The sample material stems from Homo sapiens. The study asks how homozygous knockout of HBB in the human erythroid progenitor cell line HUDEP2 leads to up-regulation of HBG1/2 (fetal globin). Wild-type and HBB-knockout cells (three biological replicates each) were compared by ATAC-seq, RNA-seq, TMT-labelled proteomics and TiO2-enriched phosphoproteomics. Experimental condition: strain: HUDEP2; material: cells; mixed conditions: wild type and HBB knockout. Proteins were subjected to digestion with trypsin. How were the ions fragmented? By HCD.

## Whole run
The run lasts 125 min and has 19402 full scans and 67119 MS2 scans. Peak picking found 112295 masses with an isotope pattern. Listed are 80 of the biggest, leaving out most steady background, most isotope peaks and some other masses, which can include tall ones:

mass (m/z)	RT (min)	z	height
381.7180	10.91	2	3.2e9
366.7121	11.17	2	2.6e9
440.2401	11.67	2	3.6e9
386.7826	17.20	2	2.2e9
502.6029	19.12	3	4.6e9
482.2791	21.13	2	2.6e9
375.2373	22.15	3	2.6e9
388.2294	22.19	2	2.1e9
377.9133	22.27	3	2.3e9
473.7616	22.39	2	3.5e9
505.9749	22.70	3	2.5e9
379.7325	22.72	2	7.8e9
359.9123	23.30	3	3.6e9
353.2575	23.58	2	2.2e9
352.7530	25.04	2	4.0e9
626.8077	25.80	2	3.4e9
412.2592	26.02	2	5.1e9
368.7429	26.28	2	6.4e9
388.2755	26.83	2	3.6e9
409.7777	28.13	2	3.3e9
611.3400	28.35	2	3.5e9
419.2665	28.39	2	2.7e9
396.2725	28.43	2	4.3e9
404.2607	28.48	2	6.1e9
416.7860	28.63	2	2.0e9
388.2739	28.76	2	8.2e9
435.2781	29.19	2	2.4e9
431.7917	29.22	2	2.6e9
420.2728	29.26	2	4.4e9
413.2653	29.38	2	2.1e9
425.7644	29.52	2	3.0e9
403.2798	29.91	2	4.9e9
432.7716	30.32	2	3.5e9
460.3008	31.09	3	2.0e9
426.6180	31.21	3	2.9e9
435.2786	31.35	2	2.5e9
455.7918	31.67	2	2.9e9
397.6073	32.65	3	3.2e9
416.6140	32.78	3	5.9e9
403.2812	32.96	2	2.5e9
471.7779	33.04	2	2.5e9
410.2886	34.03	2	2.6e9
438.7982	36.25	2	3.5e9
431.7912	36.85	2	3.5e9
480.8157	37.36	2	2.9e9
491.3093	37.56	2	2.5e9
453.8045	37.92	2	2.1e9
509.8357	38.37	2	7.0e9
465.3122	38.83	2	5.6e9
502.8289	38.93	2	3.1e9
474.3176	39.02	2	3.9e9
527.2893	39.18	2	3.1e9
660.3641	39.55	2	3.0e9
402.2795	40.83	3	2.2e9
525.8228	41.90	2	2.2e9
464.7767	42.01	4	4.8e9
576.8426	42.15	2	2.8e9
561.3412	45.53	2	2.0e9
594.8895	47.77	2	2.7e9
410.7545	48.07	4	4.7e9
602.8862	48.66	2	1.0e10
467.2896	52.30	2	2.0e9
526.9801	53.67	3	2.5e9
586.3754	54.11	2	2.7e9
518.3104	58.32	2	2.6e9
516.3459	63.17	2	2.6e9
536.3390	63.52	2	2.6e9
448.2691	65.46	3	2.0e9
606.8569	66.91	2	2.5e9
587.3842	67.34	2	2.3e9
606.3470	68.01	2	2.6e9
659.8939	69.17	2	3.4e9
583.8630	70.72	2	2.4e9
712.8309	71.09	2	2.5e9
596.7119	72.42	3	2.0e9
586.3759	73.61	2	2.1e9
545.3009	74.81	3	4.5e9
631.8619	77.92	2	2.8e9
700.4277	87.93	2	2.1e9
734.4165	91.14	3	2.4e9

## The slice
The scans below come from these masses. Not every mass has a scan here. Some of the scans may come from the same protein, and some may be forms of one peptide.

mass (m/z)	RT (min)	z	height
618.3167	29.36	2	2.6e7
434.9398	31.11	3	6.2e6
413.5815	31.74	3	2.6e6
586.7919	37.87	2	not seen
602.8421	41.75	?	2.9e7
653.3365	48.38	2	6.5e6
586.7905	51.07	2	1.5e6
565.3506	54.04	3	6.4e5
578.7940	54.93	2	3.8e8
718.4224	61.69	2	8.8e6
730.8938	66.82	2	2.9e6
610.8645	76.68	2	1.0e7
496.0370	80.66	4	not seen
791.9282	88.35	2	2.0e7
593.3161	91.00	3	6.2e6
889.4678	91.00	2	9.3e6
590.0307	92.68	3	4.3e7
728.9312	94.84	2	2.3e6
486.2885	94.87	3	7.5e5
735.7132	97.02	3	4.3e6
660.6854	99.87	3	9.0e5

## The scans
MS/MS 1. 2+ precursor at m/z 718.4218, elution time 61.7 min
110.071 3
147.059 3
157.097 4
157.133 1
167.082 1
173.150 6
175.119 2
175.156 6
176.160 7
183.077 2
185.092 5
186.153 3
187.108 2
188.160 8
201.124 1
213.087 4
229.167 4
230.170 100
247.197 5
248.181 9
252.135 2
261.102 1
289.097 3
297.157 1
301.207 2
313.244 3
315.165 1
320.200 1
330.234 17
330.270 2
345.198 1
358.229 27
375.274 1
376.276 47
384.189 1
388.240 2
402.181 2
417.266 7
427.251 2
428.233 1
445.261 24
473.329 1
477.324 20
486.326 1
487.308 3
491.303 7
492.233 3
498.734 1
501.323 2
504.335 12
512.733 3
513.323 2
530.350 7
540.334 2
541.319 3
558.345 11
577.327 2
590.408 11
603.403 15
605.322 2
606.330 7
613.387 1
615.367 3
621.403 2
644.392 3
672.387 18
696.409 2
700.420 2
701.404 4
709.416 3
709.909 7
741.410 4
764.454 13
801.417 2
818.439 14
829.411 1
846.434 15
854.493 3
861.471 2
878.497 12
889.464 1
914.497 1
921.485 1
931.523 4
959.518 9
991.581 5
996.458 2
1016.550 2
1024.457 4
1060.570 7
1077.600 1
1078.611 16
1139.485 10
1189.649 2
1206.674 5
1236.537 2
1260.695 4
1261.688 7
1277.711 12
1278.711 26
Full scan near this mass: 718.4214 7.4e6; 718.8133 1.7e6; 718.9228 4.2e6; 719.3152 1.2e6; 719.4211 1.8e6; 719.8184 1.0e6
Proposed sequence: [+229.1629]-QSLNC[+71.0371]LTK[+229.1629] (0.90)
Protein: Glutathione S-transferase LANCL1 (LANCL1, O43813)
Assigned peaks: 376.276 (y1), 477.324 (y2), 590.408 (y3), 764.454 (y4), 878.497 (y5), 991.581 (y6), 1078.611 (y7), 358.229 (b1), 445.261 (b2), 558.345 (b3), 672.387 (b4), 846.434 (b5), 959.518 (b6), 1060.570 (b7), 861.471 (y5-NH3), 427.251 (b2-H2O), 428.233 (b2-NH3), 540.334 (b3-H2O), 541.319 (b3-NH3), 829.411 (b5-NH3), 330.234 (a1), 417.266 (a2), 530.350 (a3), 644.392 (a4), 818.439 (a5), 931.523 (a6), 709.416 (precursor-H2O^2+), 709.909 (precursor-NH3^2+), 201.124 (int SL), 261.102 (int NC[+71.0371]-CO), 289.097 (int NC[+71.0371]), 297.157 (int SLN-H2O), 315.165 (int SLN), 402.181 (int LNC[+71.0371]), 230.170 (intact tag)

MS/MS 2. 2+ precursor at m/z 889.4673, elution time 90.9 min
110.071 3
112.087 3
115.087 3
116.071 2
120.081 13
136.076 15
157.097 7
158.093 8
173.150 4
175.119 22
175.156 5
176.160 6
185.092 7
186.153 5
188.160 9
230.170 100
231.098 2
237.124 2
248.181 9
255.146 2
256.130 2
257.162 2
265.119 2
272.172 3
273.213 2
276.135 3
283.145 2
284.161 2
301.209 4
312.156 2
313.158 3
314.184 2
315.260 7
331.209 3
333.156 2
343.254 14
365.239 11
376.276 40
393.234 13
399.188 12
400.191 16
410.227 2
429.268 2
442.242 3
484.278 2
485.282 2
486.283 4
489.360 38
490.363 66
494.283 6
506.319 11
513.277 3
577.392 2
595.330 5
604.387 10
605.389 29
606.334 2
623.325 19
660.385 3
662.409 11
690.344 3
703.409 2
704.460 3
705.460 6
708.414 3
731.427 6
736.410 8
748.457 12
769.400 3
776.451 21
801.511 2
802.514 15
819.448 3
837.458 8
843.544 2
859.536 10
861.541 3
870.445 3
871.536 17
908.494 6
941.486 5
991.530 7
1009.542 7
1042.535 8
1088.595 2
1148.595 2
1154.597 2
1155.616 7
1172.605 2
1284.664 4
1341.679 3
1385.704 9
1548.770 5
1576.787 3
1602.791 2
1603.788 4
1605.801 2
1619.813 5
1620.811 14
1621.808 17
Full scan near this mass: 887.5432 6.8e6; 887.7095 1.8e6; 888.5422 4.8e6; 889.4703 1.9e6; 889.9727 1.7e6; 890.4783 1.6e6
Proposed sequence: (+229.16)-YTEITATYFQGVR (0.99)
Protein: Glycogen debranching enzyme (AGL, P35573)
Assigned peaks: 175.119 (y1), 331.209 (y3), 606.334 (y5), 769.400 (y6), 870.445 (y7), 941.486 (y8), 1042.535 (y9), 1155.616 (y10), 1284.664 (y11), 1385.704 (y12), 393.234 (b1), 494.283 (b2), 623.325 (b3), 736.410 (b4), 837.458 (b5), 908.494 (b6), 1009.542 (b7), 1172.605 (b8), 158.093 (y1-NH3), 257.162 (y2-NH3), 314.184 (y3-NH3), 442.242 (y4-NH3), 819.448 (b5-H2O), 991.530 (b7-H2O), 1154.597 (b8-H2O), 365.239 (a1), 595.330 (a3), 708.414 (a4), 333.156 (int FQG), 112.087 (immonium R-NH3), 120.081 (immonium F), 136.076 (immonium Y), 230.170 (intact tag)

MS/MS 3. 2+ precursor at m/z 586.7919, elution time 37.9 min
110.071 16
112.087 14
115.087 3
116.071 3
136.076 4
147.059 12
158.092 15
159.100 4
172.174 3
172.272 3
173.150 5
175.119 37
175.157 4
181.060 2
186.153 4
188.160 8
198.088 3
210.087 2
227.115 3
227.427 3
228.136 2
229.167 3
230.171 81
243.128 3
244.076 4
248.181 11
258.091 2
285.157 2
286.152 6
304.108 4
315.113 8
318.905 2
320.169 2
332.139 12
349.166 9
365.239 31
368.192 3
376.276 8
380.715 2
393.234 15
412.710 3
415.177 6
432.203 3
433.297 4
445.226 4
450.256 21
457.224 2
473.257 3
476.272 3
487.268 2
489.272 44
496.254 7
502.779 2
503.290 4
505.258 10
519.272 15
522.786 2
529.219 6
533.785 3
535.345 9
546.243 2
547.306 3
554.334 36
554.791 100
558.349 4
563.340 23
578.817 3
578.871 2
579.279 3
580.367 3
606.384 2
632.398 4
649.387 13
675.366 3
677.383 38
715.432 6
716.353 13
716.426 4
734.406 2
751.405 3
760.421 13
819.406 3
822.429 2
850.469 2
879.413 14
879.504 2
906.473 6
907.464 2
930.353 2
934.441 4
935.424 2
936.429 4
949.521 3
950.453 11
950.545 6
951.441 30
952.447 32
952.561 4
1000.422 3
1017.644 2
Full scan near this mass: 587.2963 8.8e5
Proposed sequence: [+229.1629]-YGLNM[+15.9949]C[+71.0371]R (0.90)
Protein: Small ribosomal subunit protein uS14 (RPS29, P62273)
Assigned peaks: 175.119 (y1), 349.166 (y2), 393.234 (b1), 450.256 (b2), 563.340 (b3), 677.383 (b4), 158.092 (y1-NH3), 332.139 (y2-NH3), 432.203 (y3-CH4SO), 546.243 (y4-CH4SO), 716.353 (y6-CH4SO), 760.421 (b5-CH4SO), 365.239 (a1), 535.345 (a3), 649.387 (a4), 554.791 (precursor-CH4SO^2+), 285.157 (int GLN), 112.087 (immonium R-NH3), 136.076 (immonium Y), 230.171 (intact tag)

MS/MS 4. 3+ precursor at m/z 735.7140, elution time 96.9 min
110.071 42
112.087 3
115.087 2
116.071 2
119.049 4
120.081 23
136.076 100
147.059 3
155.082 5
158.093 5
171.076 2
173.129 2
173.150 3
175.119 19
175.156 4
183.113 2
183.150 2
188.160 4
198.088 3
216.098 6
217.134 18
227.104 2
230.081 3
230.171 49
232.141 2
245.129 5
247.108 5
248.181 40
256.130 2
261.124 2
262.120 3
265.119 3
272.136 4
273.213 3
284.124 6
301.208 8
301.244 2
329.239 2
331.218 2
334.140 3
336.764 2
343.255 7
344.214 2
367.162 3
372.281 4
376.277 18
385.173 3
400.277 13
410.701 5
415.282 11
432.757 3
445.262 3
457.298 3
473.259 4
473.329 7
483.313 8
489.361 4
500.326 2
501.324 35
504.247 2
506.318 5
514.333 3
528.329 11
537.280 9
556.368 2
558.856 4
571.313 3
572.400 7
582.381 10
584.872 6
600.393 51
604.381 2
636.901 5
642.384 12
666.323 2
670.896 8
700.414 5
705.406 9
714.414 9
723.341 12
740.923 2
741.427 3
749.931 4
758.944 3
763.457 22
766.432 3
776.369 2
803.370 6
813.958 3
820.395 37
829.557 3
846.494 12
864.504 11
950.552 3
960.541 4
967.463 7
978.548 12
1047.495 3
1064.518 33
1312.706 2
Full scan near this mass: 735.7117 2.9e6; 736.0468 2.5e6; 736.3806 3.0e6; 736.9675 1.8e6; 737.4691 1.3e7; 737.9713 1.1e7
Proposed sequence: (+229.16)-AVTVYTNYPFPGETFNR (0.99)
Protein: Glycogen debranching enzyme (AGL, P35573)
Assigned peaks: 175.119 (y1), 537.280 (y4), 666.323 (y5), 723.341 (y6), 820.395 (y7), 410.701 (y7^2+), 967.463 (y8), 1064.518 (y9), 803.370 (y13^2+), 301.208 (b1), 400.277 (b2), 501.324 (b3), 600.393 (b4), 763.457 (b5), 864.504 (b6), 978.548 (b7), 158.093 (y1-NH3), 272.136 (y2-NH3), 1047.495 (y9-NH3), 483.313 (b3-H2O), 582.381 (b4-H2O), 846.494 (b6-H2O), 960.541 (b7-H2O), 273.213 (a1), 372.281 (a2), 473.329 (a3), 572.400 (a4), 950.552 (a7), 155.082 (int PG), 198.088 (int TN-H2O), 216.098 (int TN), 217.134 (int PF-CO), 245.129 (int PF), 247.108 (int YT-H2O), 261.124 (int YP), 262.120 (int FN), 265.119 (int YT), 284.124 (int PGE), 385.173 (int PGET), 112.087 (immonium R-NH3), 120.081 (immonium F), 136.076 (immonium Y), 230.171 (intact tag)

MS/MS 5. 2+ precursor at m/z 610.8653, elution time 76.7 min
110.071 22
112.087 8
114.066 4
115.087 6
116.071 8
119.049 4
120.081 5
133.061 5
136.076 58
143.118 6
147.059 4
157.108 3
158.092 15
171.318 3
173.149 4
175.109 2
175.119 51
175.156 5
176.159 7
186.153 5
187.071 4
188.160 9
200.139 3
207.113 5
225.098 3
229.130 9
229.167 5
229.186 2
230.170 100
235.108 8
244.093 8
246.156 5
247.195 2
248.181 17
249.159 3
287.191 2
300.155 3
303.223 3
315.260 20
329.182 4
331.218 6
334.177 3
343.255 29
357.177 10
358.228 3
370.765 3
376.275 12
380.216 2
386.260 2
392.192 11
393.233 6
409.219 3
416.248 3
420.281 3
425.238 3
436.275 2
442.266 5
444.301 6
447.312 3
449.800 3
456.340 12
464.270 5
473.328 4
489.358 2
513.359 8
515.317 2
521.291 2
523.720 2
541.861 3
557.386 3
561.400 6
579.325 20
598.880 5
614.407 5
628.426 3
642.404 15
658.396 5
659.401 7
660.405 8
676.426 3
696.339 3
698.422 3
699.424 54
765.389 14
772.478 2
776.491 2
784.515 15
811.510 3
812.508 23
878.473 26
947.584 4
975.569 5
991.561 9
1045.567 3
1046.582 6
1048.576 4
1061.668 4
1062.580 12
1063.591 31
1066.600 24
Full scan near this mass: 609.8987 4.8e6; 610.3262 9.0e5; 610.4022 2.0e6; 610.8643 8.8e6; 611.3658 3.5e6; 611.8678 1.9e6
Proposed sequence: (+229.16)-LLGEGIYAR (0.99)
Protein: Glycogen debranching enzyme (AGL, P35573)
Assigned peaks: 175.119 (y1), 246.156 (y2), 409.219 (y3), 579.325 (y5), 765.389 (y7), 878.473 (y8), 343.255 (b1), 456.340 (b2), 513.359 (b3), 642.404 (b4), 699.424 (b5), 812.508 (b6), 975.569 (b7), 157.108 (y1-H2O), 158.092 (y1-NH3), 229.130 (y2-NH3), 392.192 (y3-NH3), 315.260 (a1), 614.407 (a4), 784.515 (a6), 187.071 (int GE), 207.113 (int YA-CO), 235.108 (int YA), 244.093 (int GEG), 300.155 (int LGE), 334.177 (int GIY), 357.177 (int LGEG), 112.087 (immonium R-NH3), 136.076 (immonium Y), 230.170 (intact tag)

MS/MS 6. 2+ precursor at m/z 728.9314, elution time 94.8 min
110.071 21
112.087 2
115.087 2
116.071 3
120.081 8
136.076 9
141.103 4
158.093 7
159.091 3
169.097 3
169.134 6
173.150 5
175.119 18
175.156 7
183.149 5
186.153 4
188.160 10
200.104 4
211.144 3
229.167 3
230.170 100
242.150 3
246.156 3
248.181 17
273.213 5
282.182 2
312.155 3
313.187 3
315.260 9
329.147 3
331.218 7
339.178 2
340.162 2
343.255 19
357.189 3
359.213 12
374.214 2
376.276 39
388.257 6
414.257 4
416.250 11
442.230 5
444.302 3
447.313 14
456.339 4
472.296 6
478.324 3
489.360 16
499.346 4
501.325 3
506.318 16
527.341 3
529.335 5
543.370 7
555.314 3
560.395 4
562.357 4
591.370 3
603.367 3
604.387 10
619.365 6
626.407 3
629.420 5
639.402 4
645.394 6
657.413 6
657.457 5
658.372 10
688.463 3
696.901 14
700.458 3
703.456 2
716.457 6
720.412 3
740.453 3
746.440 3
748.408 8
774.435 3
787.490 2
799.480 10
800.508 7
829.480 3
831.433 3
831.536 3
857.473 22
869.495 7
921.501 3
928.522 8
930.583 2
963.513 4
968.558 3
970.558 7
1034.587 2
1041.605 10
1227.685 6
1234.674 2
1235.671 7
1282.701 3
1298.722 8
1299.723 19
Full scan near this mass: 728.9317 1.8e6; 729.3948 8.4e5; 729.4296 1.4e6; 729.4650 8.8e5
Proposed sequence: (+229.16)-WLEAQIIQAR (0.99)
Protein: Coiled-coil and C2 domain-containing protein 1B (CC2D1B, Q5T0F9)
Assigned peaks: 175.119 (y1), 246.156 (y2), 374.214 (y3), 799.480 (y7), 928.522 (y8), 1041.605 (y9), 416.250 (b1), 529.335 (b2), 658.372 (b3), 857.473 (b5), 970.558 (b6), 158.093 (y1-NH3), 357.189 (y3-NH3), 388.257 (a1), 829.480 (a5), 720.412 (precursor-NH3^2+), 112.087 (immonium R-NH3), 159.091 (immonium W), 230.170 (intact tag)

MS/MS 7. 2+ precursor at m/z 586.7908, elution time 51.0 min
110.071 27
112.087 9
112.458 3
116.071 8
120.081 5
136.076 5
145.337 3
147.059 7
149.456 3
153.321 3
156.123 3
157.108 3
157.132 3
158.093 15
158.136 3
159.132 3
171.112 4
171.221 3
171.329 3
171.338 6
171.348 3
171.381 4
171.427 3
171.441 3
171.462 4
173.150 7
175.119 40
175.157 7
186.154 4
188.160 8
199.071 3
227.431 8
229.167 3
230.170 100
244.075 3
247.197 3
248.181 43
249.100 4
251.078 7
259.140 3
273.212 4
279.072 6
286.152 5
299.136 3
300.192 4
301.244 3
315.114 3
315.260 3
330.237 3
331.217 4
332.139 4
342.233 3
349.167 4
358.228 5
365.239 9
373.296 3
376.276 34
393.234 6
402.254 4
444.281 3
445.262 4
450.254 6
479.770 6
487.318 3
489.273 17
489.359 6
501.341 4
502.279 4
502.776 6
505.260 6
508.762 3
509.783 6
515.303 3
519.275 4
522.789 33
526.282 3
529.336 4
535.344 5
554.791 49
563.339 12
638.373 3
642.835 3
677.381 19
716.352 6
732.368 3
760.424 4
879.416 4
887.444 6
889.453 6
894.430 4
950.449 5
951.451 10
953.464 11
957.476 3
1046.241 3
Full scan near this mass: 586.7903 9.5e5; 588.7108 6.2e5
Same precursor as scan 3, but 13 min later. Recurring here: scan 3's b1, b2, b3, b4, y1 and y2.
Proposed sequence: [+229.1629]-YGLNM[+15.9949]C[+71.0371]R (0.90)
Protein: Small ribosomal subunit protein uS14 (RPS29, P62273)
Assigned peaks: 175.119 (y1), 349.167 (y2), 393.234 (b1), 450.254 (b2), 563.339 (b3), 677.381 (b4), 157.108 (y1-H2O), 158.093 (y1-NH3), 332.139 (y2-NH3), 716.352 (y6-CH4SO), 760.424 (b5-CH4SO), 365.239 (a1), 535.344 (a3), 554.791 (precursor-CH4SO^2+), 112.087 (immonium R-NH3), 136.076 (immonium Y), 230.170 (intact tag)

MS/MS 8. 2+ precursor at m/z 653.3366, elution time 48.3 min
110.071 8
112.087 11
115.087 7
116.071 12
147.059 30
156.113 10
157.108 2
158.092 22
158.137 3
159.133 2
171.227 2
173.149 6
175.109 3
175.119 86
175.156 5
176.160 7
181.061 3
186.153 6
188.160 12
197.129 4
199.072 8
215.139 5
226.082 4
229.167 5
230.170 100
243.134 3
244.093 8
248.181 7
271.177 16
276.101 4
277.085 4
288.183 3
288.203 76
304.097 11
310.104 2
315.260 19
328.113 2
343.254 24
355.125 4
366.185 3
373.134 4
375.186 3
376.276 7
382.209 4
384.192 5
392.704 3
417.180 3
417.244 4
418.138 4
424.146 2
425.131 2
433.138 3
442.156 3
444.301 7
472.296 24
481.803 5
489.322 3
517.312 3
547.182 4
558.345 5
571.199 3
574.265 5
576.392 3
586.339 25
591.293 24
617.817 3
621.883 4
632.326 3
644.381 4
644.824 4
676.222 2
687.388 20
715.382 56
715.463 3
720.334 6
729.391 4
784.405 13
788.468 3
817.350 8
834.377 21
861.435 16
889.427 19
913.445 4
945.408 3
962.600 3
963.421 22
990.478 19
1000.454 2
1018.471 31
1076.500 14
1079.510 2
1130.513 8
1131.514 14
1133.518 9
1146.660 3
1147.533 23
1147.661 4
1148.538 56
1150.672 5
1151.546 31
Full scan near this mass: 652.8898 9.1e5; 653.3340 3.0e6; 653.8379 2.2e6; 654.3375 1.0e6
Proposed sequence: [+229.1629]-LENEC[+71.0371]EIR (0.90)
Protein: Coiled-coil and C2 domain-containing protein 1B (CC2D1B, Q5T0F9)
Assigned peaks: 175.119 (y1), 288.203 (y2), 417.244 (y3), 591.293 (y4), 720.334 (y5), 834.377 (y6), 963.421 (y7), 343.254 (b1), 472.296 (b2), 586.339 (b3), 715.382 (b4), 889.427 (b5), 1018.471 (b6), 157.108 (y1-H2O), 158.092 (y1-NH3), 271.177 (y2-NH3), 574.265 (y4-NH3), 817.350 (y6-NH3), 945.408 (y7-H2O), 1000.454 (b6-H2O), 315.260 (a1), 444.301 (a2), 558.345 (a3), 687.388 (a4), 861.435 (a5), 990.478 (a6), 644.824 (precursor-NH3^2+), 215.139 (int EI-CO), 226.082 (int EN-H2O), 243.134 (int EI), 244.093 (int EN), 276.101 (int EC[+71.0371]-CO), 304.097 (int EC[+71.0371]), 355.125 (int ENE-H2O), 373.134 (int ENE), 417.180 (int C[+71.0371]EI), 418.138 (int NEC[+71.0371]), 433.138 (int EC[+71.0371]E), 547.182 (int ENEC[+71.0371]), 112.087 (immonium R-NH3), 230.170 (intact tag)

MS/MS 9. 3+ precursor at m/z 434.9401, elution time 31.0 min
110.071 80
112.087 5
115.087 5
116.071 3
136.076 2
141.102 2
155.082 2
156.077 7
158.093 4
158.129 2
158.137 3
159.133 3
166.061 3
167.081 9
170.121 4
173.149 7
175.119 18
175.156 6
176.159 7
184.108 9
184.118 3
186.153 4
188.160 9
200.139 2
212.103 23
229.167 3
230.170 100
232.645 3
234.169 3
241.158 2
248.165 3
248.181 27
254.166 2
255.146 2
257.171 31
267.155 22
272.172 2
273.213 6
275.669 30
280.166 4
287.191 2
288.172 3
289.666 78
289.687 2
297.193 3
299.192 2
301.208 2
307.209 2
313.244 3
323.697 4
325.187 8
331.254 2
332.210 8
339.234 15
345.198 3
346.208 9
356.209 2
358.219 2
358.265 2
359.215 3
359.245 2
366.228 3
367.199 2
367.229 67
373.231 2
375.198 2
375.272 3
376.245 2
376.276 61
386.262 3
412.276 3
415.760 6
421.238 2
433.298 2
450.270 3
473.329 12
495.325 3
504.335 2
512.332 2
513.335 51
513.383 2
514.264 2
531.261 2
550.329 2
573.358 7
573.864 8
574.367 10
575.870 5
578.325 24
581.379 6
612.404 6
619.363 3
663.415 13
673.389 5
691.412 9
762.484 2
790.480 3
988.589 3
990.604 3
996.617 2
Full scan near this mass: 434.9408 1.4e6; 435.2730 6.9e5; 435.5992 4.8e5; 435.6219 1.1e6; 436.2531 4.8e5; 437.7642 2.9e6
Proposed sequence: (+229.16)-HPNLVHK(+229.16) (0.99)
Protein: Glycogen debranching enzyme (AGL, P35573)
Assigned peaks: 376.276 (y1), 513.335 (y2), 257.171 (y2^2+), 612.404 (y3), 367.229 (b1), 184.118 (b1^2+), 232.645 (b2^2+), 578.325 (b3), 289.666 (b3^2+), 691.412 (b4), 346.208 (b4^2+), 790.480 (b5), 358.265 (y1-H2O), 359.245 (y1-NH3), 495.325 (y2-H2O), 339.234 (a1), 550.329 (a3), 663.415 (a4), 762.484 (a5), 184.108 (int PN-CO), 212.103 (int PN), 325.187 (int PNL), 110.071 (immonium H), 230.170 (intact tag)

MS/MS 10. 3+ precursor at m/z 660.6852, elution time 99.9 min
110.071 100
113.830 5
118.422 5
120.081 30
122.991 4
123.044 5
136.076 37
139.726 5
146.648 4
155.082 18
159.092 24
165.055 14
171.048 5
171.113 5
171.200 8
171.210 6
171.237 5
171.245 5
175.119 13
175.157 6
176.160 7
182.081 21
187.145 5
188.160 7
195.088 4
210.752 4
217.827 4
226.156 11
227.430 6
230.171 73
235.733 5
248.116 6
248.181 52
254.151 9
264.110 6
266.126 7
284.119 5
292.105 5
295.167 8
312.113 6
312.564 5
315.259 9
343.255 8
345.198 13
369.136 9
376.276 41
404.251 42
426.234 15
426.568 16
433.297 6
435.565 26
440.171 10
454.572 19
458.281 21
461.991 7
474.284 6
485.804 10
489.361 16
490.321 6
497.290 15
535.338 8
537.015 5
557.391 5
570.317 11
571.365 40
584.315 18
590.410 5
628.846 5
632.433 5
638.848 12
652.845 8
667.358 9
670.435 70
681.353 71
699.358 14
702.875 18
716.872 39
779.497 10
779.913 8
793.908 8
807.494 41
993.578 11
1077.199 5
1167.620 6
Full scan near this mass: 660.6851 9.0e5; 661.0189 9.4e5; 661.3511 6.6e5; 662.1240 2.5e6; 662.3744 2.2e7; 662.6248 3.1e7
Proposed sequence: [+229.1629]-DLLVHWC[+71.0371]HGAPGVIY (0.90)
Protein: Glutathione S-transferase LANCL1 (LANCL1, O43813)
Assigned peaks: 182.081 (y1), 295.167 (y2), 345.198 (b1), 458.281 (b2), 571.365 (b3), 670.435 (b4), 807.494 (b5), 404.251 (b5^2+), 993.578 (b6), 497.290 (b6^2+), 1167.620 (b7), 584.315 (b7^2+), 652.845 (b8^2+), 681.353 (b9^2+), 716.872 (b10^2+), 793.908 (b12^2+), 779.497 (a5), 155.082 (int PG), 195.088 (int HG), 254.151 (int PGV), 266.126 (int HGA), 284.119 (int C[+71.0371]H-CO), 312.113 (int C[+71.0371]H), 369.136 (int C[+71.0371]HG), 440.171 (int C[+71.0371]HGA), 110.071 (immonium H), 136.076 (immonium Y), 159.092 (immonium W), 230.171 (intact tag)

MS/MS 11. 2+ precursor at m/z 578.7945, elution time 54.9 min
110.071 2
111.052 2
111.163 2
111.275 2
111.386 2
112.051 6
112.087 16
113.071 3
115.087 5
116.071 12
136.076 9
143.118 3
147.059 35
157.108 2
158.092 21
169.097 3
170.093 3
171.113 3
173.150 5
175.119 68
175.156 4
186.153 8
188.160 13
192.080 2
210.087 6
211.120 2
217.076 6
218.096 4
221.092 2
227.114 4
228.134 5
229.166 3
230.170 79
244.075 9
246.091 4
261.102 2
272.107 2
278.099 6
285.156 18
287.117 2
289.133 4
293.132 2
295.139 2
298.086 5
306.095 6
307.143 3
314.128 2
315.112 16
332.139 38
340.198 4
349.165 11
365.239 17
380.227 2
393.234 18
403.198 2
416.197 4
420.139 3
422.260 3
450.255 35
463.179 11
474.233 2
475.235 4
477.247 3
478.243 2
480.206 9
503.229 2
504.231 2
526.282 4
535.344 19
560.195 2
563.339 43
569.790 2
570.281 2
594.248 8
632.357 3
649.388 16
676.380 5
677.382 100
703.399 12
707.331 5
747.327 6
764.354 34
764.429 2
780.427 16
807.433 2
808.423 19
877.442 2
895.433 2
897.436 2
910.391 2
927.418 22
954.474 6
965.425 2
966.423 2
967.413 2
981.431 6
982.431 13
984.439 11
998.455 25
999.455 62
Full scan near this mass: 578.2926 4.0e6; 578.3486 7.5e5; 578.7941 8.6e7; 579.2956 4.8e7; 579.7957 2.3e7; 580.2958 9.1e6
Relative to scan 7, this peptide measures about 15.99 Da lighter. The peaks in common include that scan's b1, b2, b3, b4, y1 and y2.
Proposed sequence: [+229.1629]-YGLNMC[+71.0371]R (0.90)
Protein: Small ribosomal subunit protein uS14 (RPS29, P62273)
Assigned peaks: 175.119 (y1), 349.165 (y2), 480.206 (y3), 594.248 (y4), 707.331 (y5), 764.354 (y6), 393.234 (b1), 450.255 (b2), 563.339 (b3), 677.382 (b4), 808.423 (b5), 157.108 (y1-H2O), 158.092 (y1-NH3), 332.139 (y2-NH3), 463.179 (y3-NH3), 747.327 (y6-NH3), 365.239 (a1), 422.260 (a2), 535.344 (a3), 649.388 (a4), 780.427 (a5), 569.790 (precursor-H2O^2+), 570.281 (precursor-NH3^2+), 143.118 (int GL-CO), 171.113 (int GL), 218.096 (int NM-CO), 228.134 (int LN), 246.091 (int NM), 278.099 (int MC[+71.0371]-CO), 285.156 (int GLN), 306.095 (int MC[+71.0371]), 416.197 (int GLNM), 420.139 (int NMC[+71.0371]), 112.087 (immonium R-NH3), 136.076 (immonium Y), 230.170 (intact tag)

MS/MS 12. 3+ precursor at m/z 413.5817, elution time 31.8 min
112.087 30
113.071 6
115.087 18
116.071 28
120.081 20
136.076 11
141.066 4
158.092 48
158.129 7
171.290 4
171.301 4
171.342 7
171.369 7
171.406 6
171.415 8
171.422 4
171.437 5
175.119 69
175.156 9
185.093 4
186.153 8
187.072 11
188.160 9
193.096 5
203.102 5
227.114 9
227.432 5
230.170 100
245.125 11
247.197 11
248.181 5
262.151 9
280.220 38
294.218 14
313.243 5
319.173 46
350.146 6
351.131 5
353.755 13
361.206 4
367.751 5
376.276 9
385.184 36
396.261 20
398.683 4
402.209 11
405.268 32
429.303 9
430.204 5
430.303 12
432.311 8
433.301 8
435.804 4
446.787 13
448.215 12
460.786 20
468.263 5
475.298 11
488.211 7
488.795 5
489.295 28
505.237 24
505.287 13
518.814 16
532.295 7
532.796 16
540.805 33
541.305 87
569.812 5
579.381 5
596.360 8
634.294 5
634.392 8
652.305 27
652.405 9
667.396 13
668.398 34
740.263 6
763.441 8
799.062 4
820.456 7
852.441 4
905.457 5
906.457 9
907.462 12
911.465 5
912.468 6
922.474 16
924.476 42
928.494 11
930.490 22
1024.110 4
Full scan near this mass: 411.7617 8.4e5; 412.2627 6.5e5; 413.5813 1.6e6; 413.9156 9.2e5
Proposed sequence: (+229.16)-K(+229.16)FGQ(+0.98)GSR (0.99)
Protein: Small ribosomal subunit protein uS14 (RPS29, P62273)
Assigned peaks: 175.119 (y1), 262.151 (y2), 319.173 (y3), 448.215 (y4), 505.237 (y5), 652.305 (y6), 294.218 (b1^2+), 367.751 (b2^2+), 396.261 (b3^2+), 460.786 (b4^2+), 489.295 (b5^2+), 158.092 (y1-NH3), 245.125 (y2-NH3), 430.204 (y4-H2O), 488.211 (y5-NH3), 634.294 (y6-H2O), 112.087 (immonium R-NH3), 120.081 (immonium F), 230.170 (intact tag)

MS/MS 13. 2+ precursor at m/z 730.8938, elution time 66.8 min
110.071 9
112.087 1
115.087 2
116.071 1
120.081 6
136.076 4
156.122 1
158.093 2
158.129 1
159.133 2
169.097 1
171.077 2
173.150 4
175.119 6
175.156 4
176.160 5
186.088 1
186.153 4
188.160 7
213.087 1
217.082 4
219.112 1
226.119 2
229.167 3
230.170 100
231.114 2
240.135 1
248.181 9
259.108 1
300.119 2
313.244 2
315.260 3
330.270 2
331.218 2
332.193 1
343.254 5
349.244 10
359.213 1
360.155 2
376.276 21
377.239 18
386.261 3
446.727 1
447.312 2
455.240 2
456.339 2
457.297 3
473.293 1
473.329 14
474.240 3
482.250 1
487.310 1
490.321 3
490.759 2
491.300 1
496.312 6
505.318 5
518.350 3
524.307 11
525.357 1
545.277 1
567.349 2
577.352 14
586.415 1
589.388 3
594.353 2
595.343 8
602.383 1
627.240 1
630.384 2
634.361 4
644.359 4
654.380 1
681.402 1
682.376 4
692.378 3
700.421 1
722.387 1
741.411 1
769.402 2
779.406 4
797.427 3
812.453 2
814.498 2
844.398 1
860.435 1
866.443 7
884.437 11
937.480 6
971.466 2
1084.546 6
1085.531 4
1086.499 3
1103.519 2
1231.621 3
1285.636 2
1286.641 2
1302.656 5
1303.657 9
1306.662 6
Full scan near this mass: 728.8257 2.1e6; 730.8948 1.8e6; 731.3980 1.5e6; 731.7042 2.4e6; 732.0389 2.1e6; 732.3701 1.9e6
Proposed sequence: (+229.16)-FFASSDSNK(+229.16) (0.99)
Protein: Jerky protein homolog (JRK, O75564)
Assigned peaks: 376.276 (y1), 490.321 (y2), 577.352 (y3), 692.378 (y4), 779.406 (y5), 866.443 (y6), 937.480 (y7), 1084.546 (y8), 377.239 (b1), 524.307 (b2), 595.343 (b3), 682.376 (b4), 769.402 (b5), 884.437 (b6), 971.466 (b7), 473.293 (y2-NH3), 349.244 (a1), 496.312 (a2), 567.349 (a3), 654.380 (a4), 741.411 (a5), 722.387 (precursor-NH3^2+), 120.081 (immonium F), 230.170 (intact tag)
Likely co-fragmented peptide: (+229.16)-INHSNNAIVK(+229.16)PPEMTPQAAAK(+229.16) [z=4] - 447.312 (y2), 457.297 (b2), 518.350 (y3), 589.388 (y4), 594.353 (b3), 814.498 (y6)

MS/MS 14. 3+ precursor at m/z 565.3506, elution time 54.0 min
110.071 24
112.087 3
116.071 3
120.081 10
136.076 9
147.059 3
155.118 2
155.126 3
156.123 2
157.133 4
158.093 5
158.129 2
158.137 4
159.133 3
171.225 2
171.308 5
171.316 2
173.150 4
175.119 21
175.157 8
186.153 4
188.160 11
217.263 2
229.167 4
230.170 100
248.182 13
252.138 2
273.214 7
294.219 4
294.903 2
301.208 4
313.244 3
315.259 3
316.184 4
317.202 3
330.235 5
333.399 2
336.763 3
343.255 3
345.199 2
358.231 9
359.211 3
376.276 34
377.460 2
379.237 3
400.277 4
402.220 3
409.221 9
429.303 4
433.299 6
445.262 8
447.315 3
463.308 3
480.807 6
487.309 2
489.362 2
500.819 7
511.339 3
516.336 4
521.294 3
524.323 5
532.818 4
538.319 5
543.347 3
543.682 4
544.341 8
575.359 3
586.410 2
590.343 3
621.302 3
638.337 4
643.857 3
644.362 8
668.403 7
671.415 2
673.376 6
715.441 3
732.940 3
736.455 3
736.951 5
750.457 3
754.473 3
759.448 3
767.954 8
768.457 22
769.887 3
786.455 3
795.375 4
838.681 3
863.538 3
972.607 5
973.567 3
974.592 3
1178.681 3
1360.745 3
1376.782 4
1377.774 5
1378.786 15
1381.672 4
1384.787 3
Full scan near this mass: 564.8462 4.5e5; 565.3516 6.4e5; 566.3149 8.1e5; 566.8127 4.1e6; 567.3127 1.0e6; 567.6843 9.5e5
Proposed sequence: unassigned

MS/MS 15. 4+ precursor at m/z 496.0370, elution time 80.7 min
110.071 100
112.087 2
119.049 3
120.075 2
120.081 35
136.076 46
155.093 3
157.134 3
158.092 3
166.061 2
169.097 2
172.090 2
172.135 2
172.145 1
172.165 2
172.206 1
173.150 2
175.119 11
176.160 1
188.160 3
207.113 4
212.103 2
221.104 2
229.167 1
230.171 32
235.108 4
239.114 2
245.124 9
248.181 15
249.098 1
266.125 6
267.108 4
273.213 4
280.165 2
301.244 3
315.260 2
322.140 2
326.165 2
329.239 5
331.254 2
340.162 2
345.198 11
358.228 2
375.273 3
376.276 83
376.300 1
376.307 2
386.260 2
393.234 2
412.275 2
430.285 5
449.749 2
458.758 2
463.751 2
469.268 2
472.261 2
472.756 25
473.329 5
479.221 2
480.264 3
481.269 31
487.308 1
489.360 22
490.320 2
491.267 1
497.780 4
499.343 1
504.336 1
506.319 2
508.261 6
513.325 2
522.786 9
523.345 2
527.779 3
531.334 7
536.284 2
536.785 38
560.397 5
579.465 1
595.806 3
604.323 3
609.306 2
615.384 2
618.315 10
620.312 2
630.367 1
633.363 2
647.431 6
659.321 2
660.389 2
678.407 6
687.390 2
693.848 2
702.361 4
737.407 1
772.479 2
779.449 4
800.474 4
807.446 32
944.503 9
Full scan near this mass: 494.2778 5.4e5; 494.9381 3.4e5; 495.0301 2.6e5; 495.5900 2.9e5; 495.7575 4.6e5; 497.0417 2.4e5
Proposed sequence: (+229.16)-VTTFEHQYVSAIK(+229.16) (0.99)
Protein: Guanine nucleotide-binding protein subunit alpha-11 (GNA11, P29992)
Assigned peaks: 376.276 (y1), 489.360 (y2), 560.397 (y3), 647.431 (y4), 329.239 (b1), 430.285 (b2), 531.334 (b3), 678.407 (b4), 807.446 (b5), 944.503 (b6), 472.756 (b6^2+), 536.785 (b7^2+), 618.315 (b8^2+), 412.275 (b2-H2O), 513.325 (b3-H2O), 660.389 (b4-H2O), 463.751 (b6-H2O^2+), 527.779 (b7-H2O^2+), 609.306 (b8-H2O^2+), 702.361 (b10-H2O^2+), 301.244 (a1), 779.449 (a5), 239.114 (int EH-CO), 249.098 (int EH-H2O), 266.125 (int HQ), 267.108 (int EH), 110.071 (immonium H), 120.081 (immonium F), 136.076 (immonium Y), 230.171 (intact tag)

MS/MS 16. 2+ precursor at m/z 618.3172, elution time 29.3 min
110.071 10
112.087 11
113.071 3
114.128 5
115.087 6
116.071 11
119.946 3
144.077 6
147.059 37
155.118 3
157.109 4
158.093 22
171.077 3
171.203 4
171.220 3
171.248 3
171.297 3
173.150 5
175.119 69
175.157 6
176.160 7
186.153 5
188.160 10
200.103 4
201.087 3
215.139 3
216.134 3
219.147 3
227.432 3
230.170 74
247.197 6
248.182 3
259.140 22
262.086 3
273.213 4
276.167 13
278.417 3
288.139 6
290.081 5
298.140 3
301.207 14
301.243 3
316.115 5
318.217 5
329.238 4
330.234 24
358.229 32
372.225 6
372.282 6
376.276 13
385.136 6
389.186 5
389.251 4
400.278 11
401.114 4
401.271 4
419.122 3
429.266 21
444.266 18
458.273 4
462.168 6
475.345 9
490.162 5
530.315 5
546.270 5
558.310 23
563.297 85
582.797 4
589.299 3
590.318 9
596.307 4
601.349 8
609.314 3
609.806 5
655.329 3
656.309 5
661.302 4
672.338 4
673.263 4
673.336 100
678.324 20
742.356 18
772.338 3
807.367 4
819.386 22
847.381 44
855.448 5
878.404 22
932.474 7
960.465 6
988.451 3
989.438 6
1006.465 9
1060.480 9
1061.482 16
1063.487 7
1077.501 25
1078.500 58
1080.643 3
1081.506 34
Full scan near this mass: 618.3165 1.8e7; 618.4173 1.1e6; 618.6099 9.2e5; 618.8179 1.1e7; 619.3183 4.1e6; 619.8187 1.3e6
Proposed sequence: [+229.1629]-QAEDC[+71.0371]ITR (0.90)
Protein: Glutathione S-transferase LANCL1 (LANCL1, O43813)
Assigned peaks: 175.119 (y1), 276.167 (y2), 389.251 (y3), 563.297 (y4), 678.324 (y5), 807.367 (y6), 878.404 (y7), 358.229 (b1), 429.266 (b2), 558.310 (b3), 673.336 (b4), 847.381 (b5), 960.465 (b6), 157.109 (y1-H2O), 158.093 (y1-NH3), 259.140 (y2-NH3), 372.225 (y3-NH3), 546.270 (y4-NH3), 661.302 (y5-NH3), 655.329 (b4-H2O), 656.309 (b4-NH3), 330.234 (a1), 401.271 (a2), 530.315 (a3), 819.386 (a5), 932.474 (a6), 609.314 (precursor-H2O^2+), 609.806 (precursor-NH3^2+), 201.087 (int AE), 215.139 (int IT), 262.086 (int DC[+71.0371]-CO), 288.139 (int C[+71.0371]I), 290.081 (int DC[+71.0371]), 316.115 (int AED), 389.186 (int C[+71.0371]IT), 401.114 (int EDC[+71.0371]-H2O), 419.122 (int EDC[+71.0371]), 490.162 (int AEDC[+71.0371]), 112.087 (immonium R-NH3), 230.170 (intact tag)

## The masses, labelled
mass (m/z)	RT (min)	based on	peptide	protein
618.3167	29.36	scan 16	[+229.1629]-QAEDC[+71.0371]ITR	LANCL1
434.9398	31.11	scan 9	(+229.16)-HPNLVHK(+229.16)	AGL
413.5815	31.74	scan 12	(+229.16)-K(+229.16)FGQ(+0.98)GSR	RPS29
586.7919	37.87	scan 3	[+229.1629]-YGLNM[+15.9949]C[+71.0371]R	RPS29
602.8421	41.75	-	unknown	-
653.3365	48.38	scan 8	[+229.1629]-LENEC[+71.0371]EIR	CC2D1B
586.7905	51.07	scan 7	[+229.1629]-YGLNM[+15.9949]C[+71.0371]R	RPS29
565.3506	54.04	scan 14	unknown	-
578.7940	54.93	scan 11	[+229.1629]-YGLNMC[+71.0371]R	RPS29
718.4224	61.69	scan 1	[+229.1629]-QSLNC[+71.0371]LTK[+229.1629]	LANCL1
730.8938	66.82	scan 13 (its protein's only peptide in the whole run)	(+229.16)-FFASSDSNK(+229.16)	JRK (rests on one peptide)
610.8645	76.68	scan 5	(+229.16)-LLGEGIYAR	AGL
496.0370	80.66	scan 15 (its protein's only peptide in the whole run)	(+229.16)-VTTFEHQYVSAIK(+229.16)	GNA11 (rests on one peptide)
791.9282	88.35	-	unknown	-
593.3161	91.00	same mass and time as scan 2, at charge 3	(+229.16)-YTEITATYFQGVR	AGL
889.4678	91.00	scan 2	(+229.16)-YTEITATYFQGVR	AGL
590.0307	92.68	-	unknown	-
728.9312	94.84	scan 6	(+229.16)-WLEAQIIQAR	CC2D1B
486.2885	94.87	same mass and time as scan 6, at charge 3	(+229.16)-WLEAQIIQAR	CC2D1B
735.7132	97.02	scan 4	(+229.16)-AVTVYTNYPFPGETFNR	AGL
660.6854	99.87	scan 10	[+229.1629]-DLLVHWC[+71.0371]HGAPGVIY	LANCL1

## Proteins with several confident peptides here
- Scans 1, 10 and 16: 3 peptides of Glutathione S-transferase LANCL1 (LANCL1, O43813). These scans cover residues 94-101, 129-136 and 270-284 of its 399 residues.
- Scans 2, 4, 5 and 9: 4 peptides of Glycogen debranching enzyme (AGL, P35573). These scans cover residues 43-59, 512-524, 1139-1147 and 1352-1358 of its 1532 residues.
- Scans 3, 7, 11 and 12: 2 peptides of Small ribosomal subunit protein uS14 (RPS29, P62273). These scans cover residues 13-19 and 34-40 of its 56 residues.
- Scans 6 and 8: 2 peptides of Coiled-coil and C2 domain-containing protein 1B (CC2D1B, Q5T0F9). These scans cover residues 572-581 and 805-812 of its 858 residues.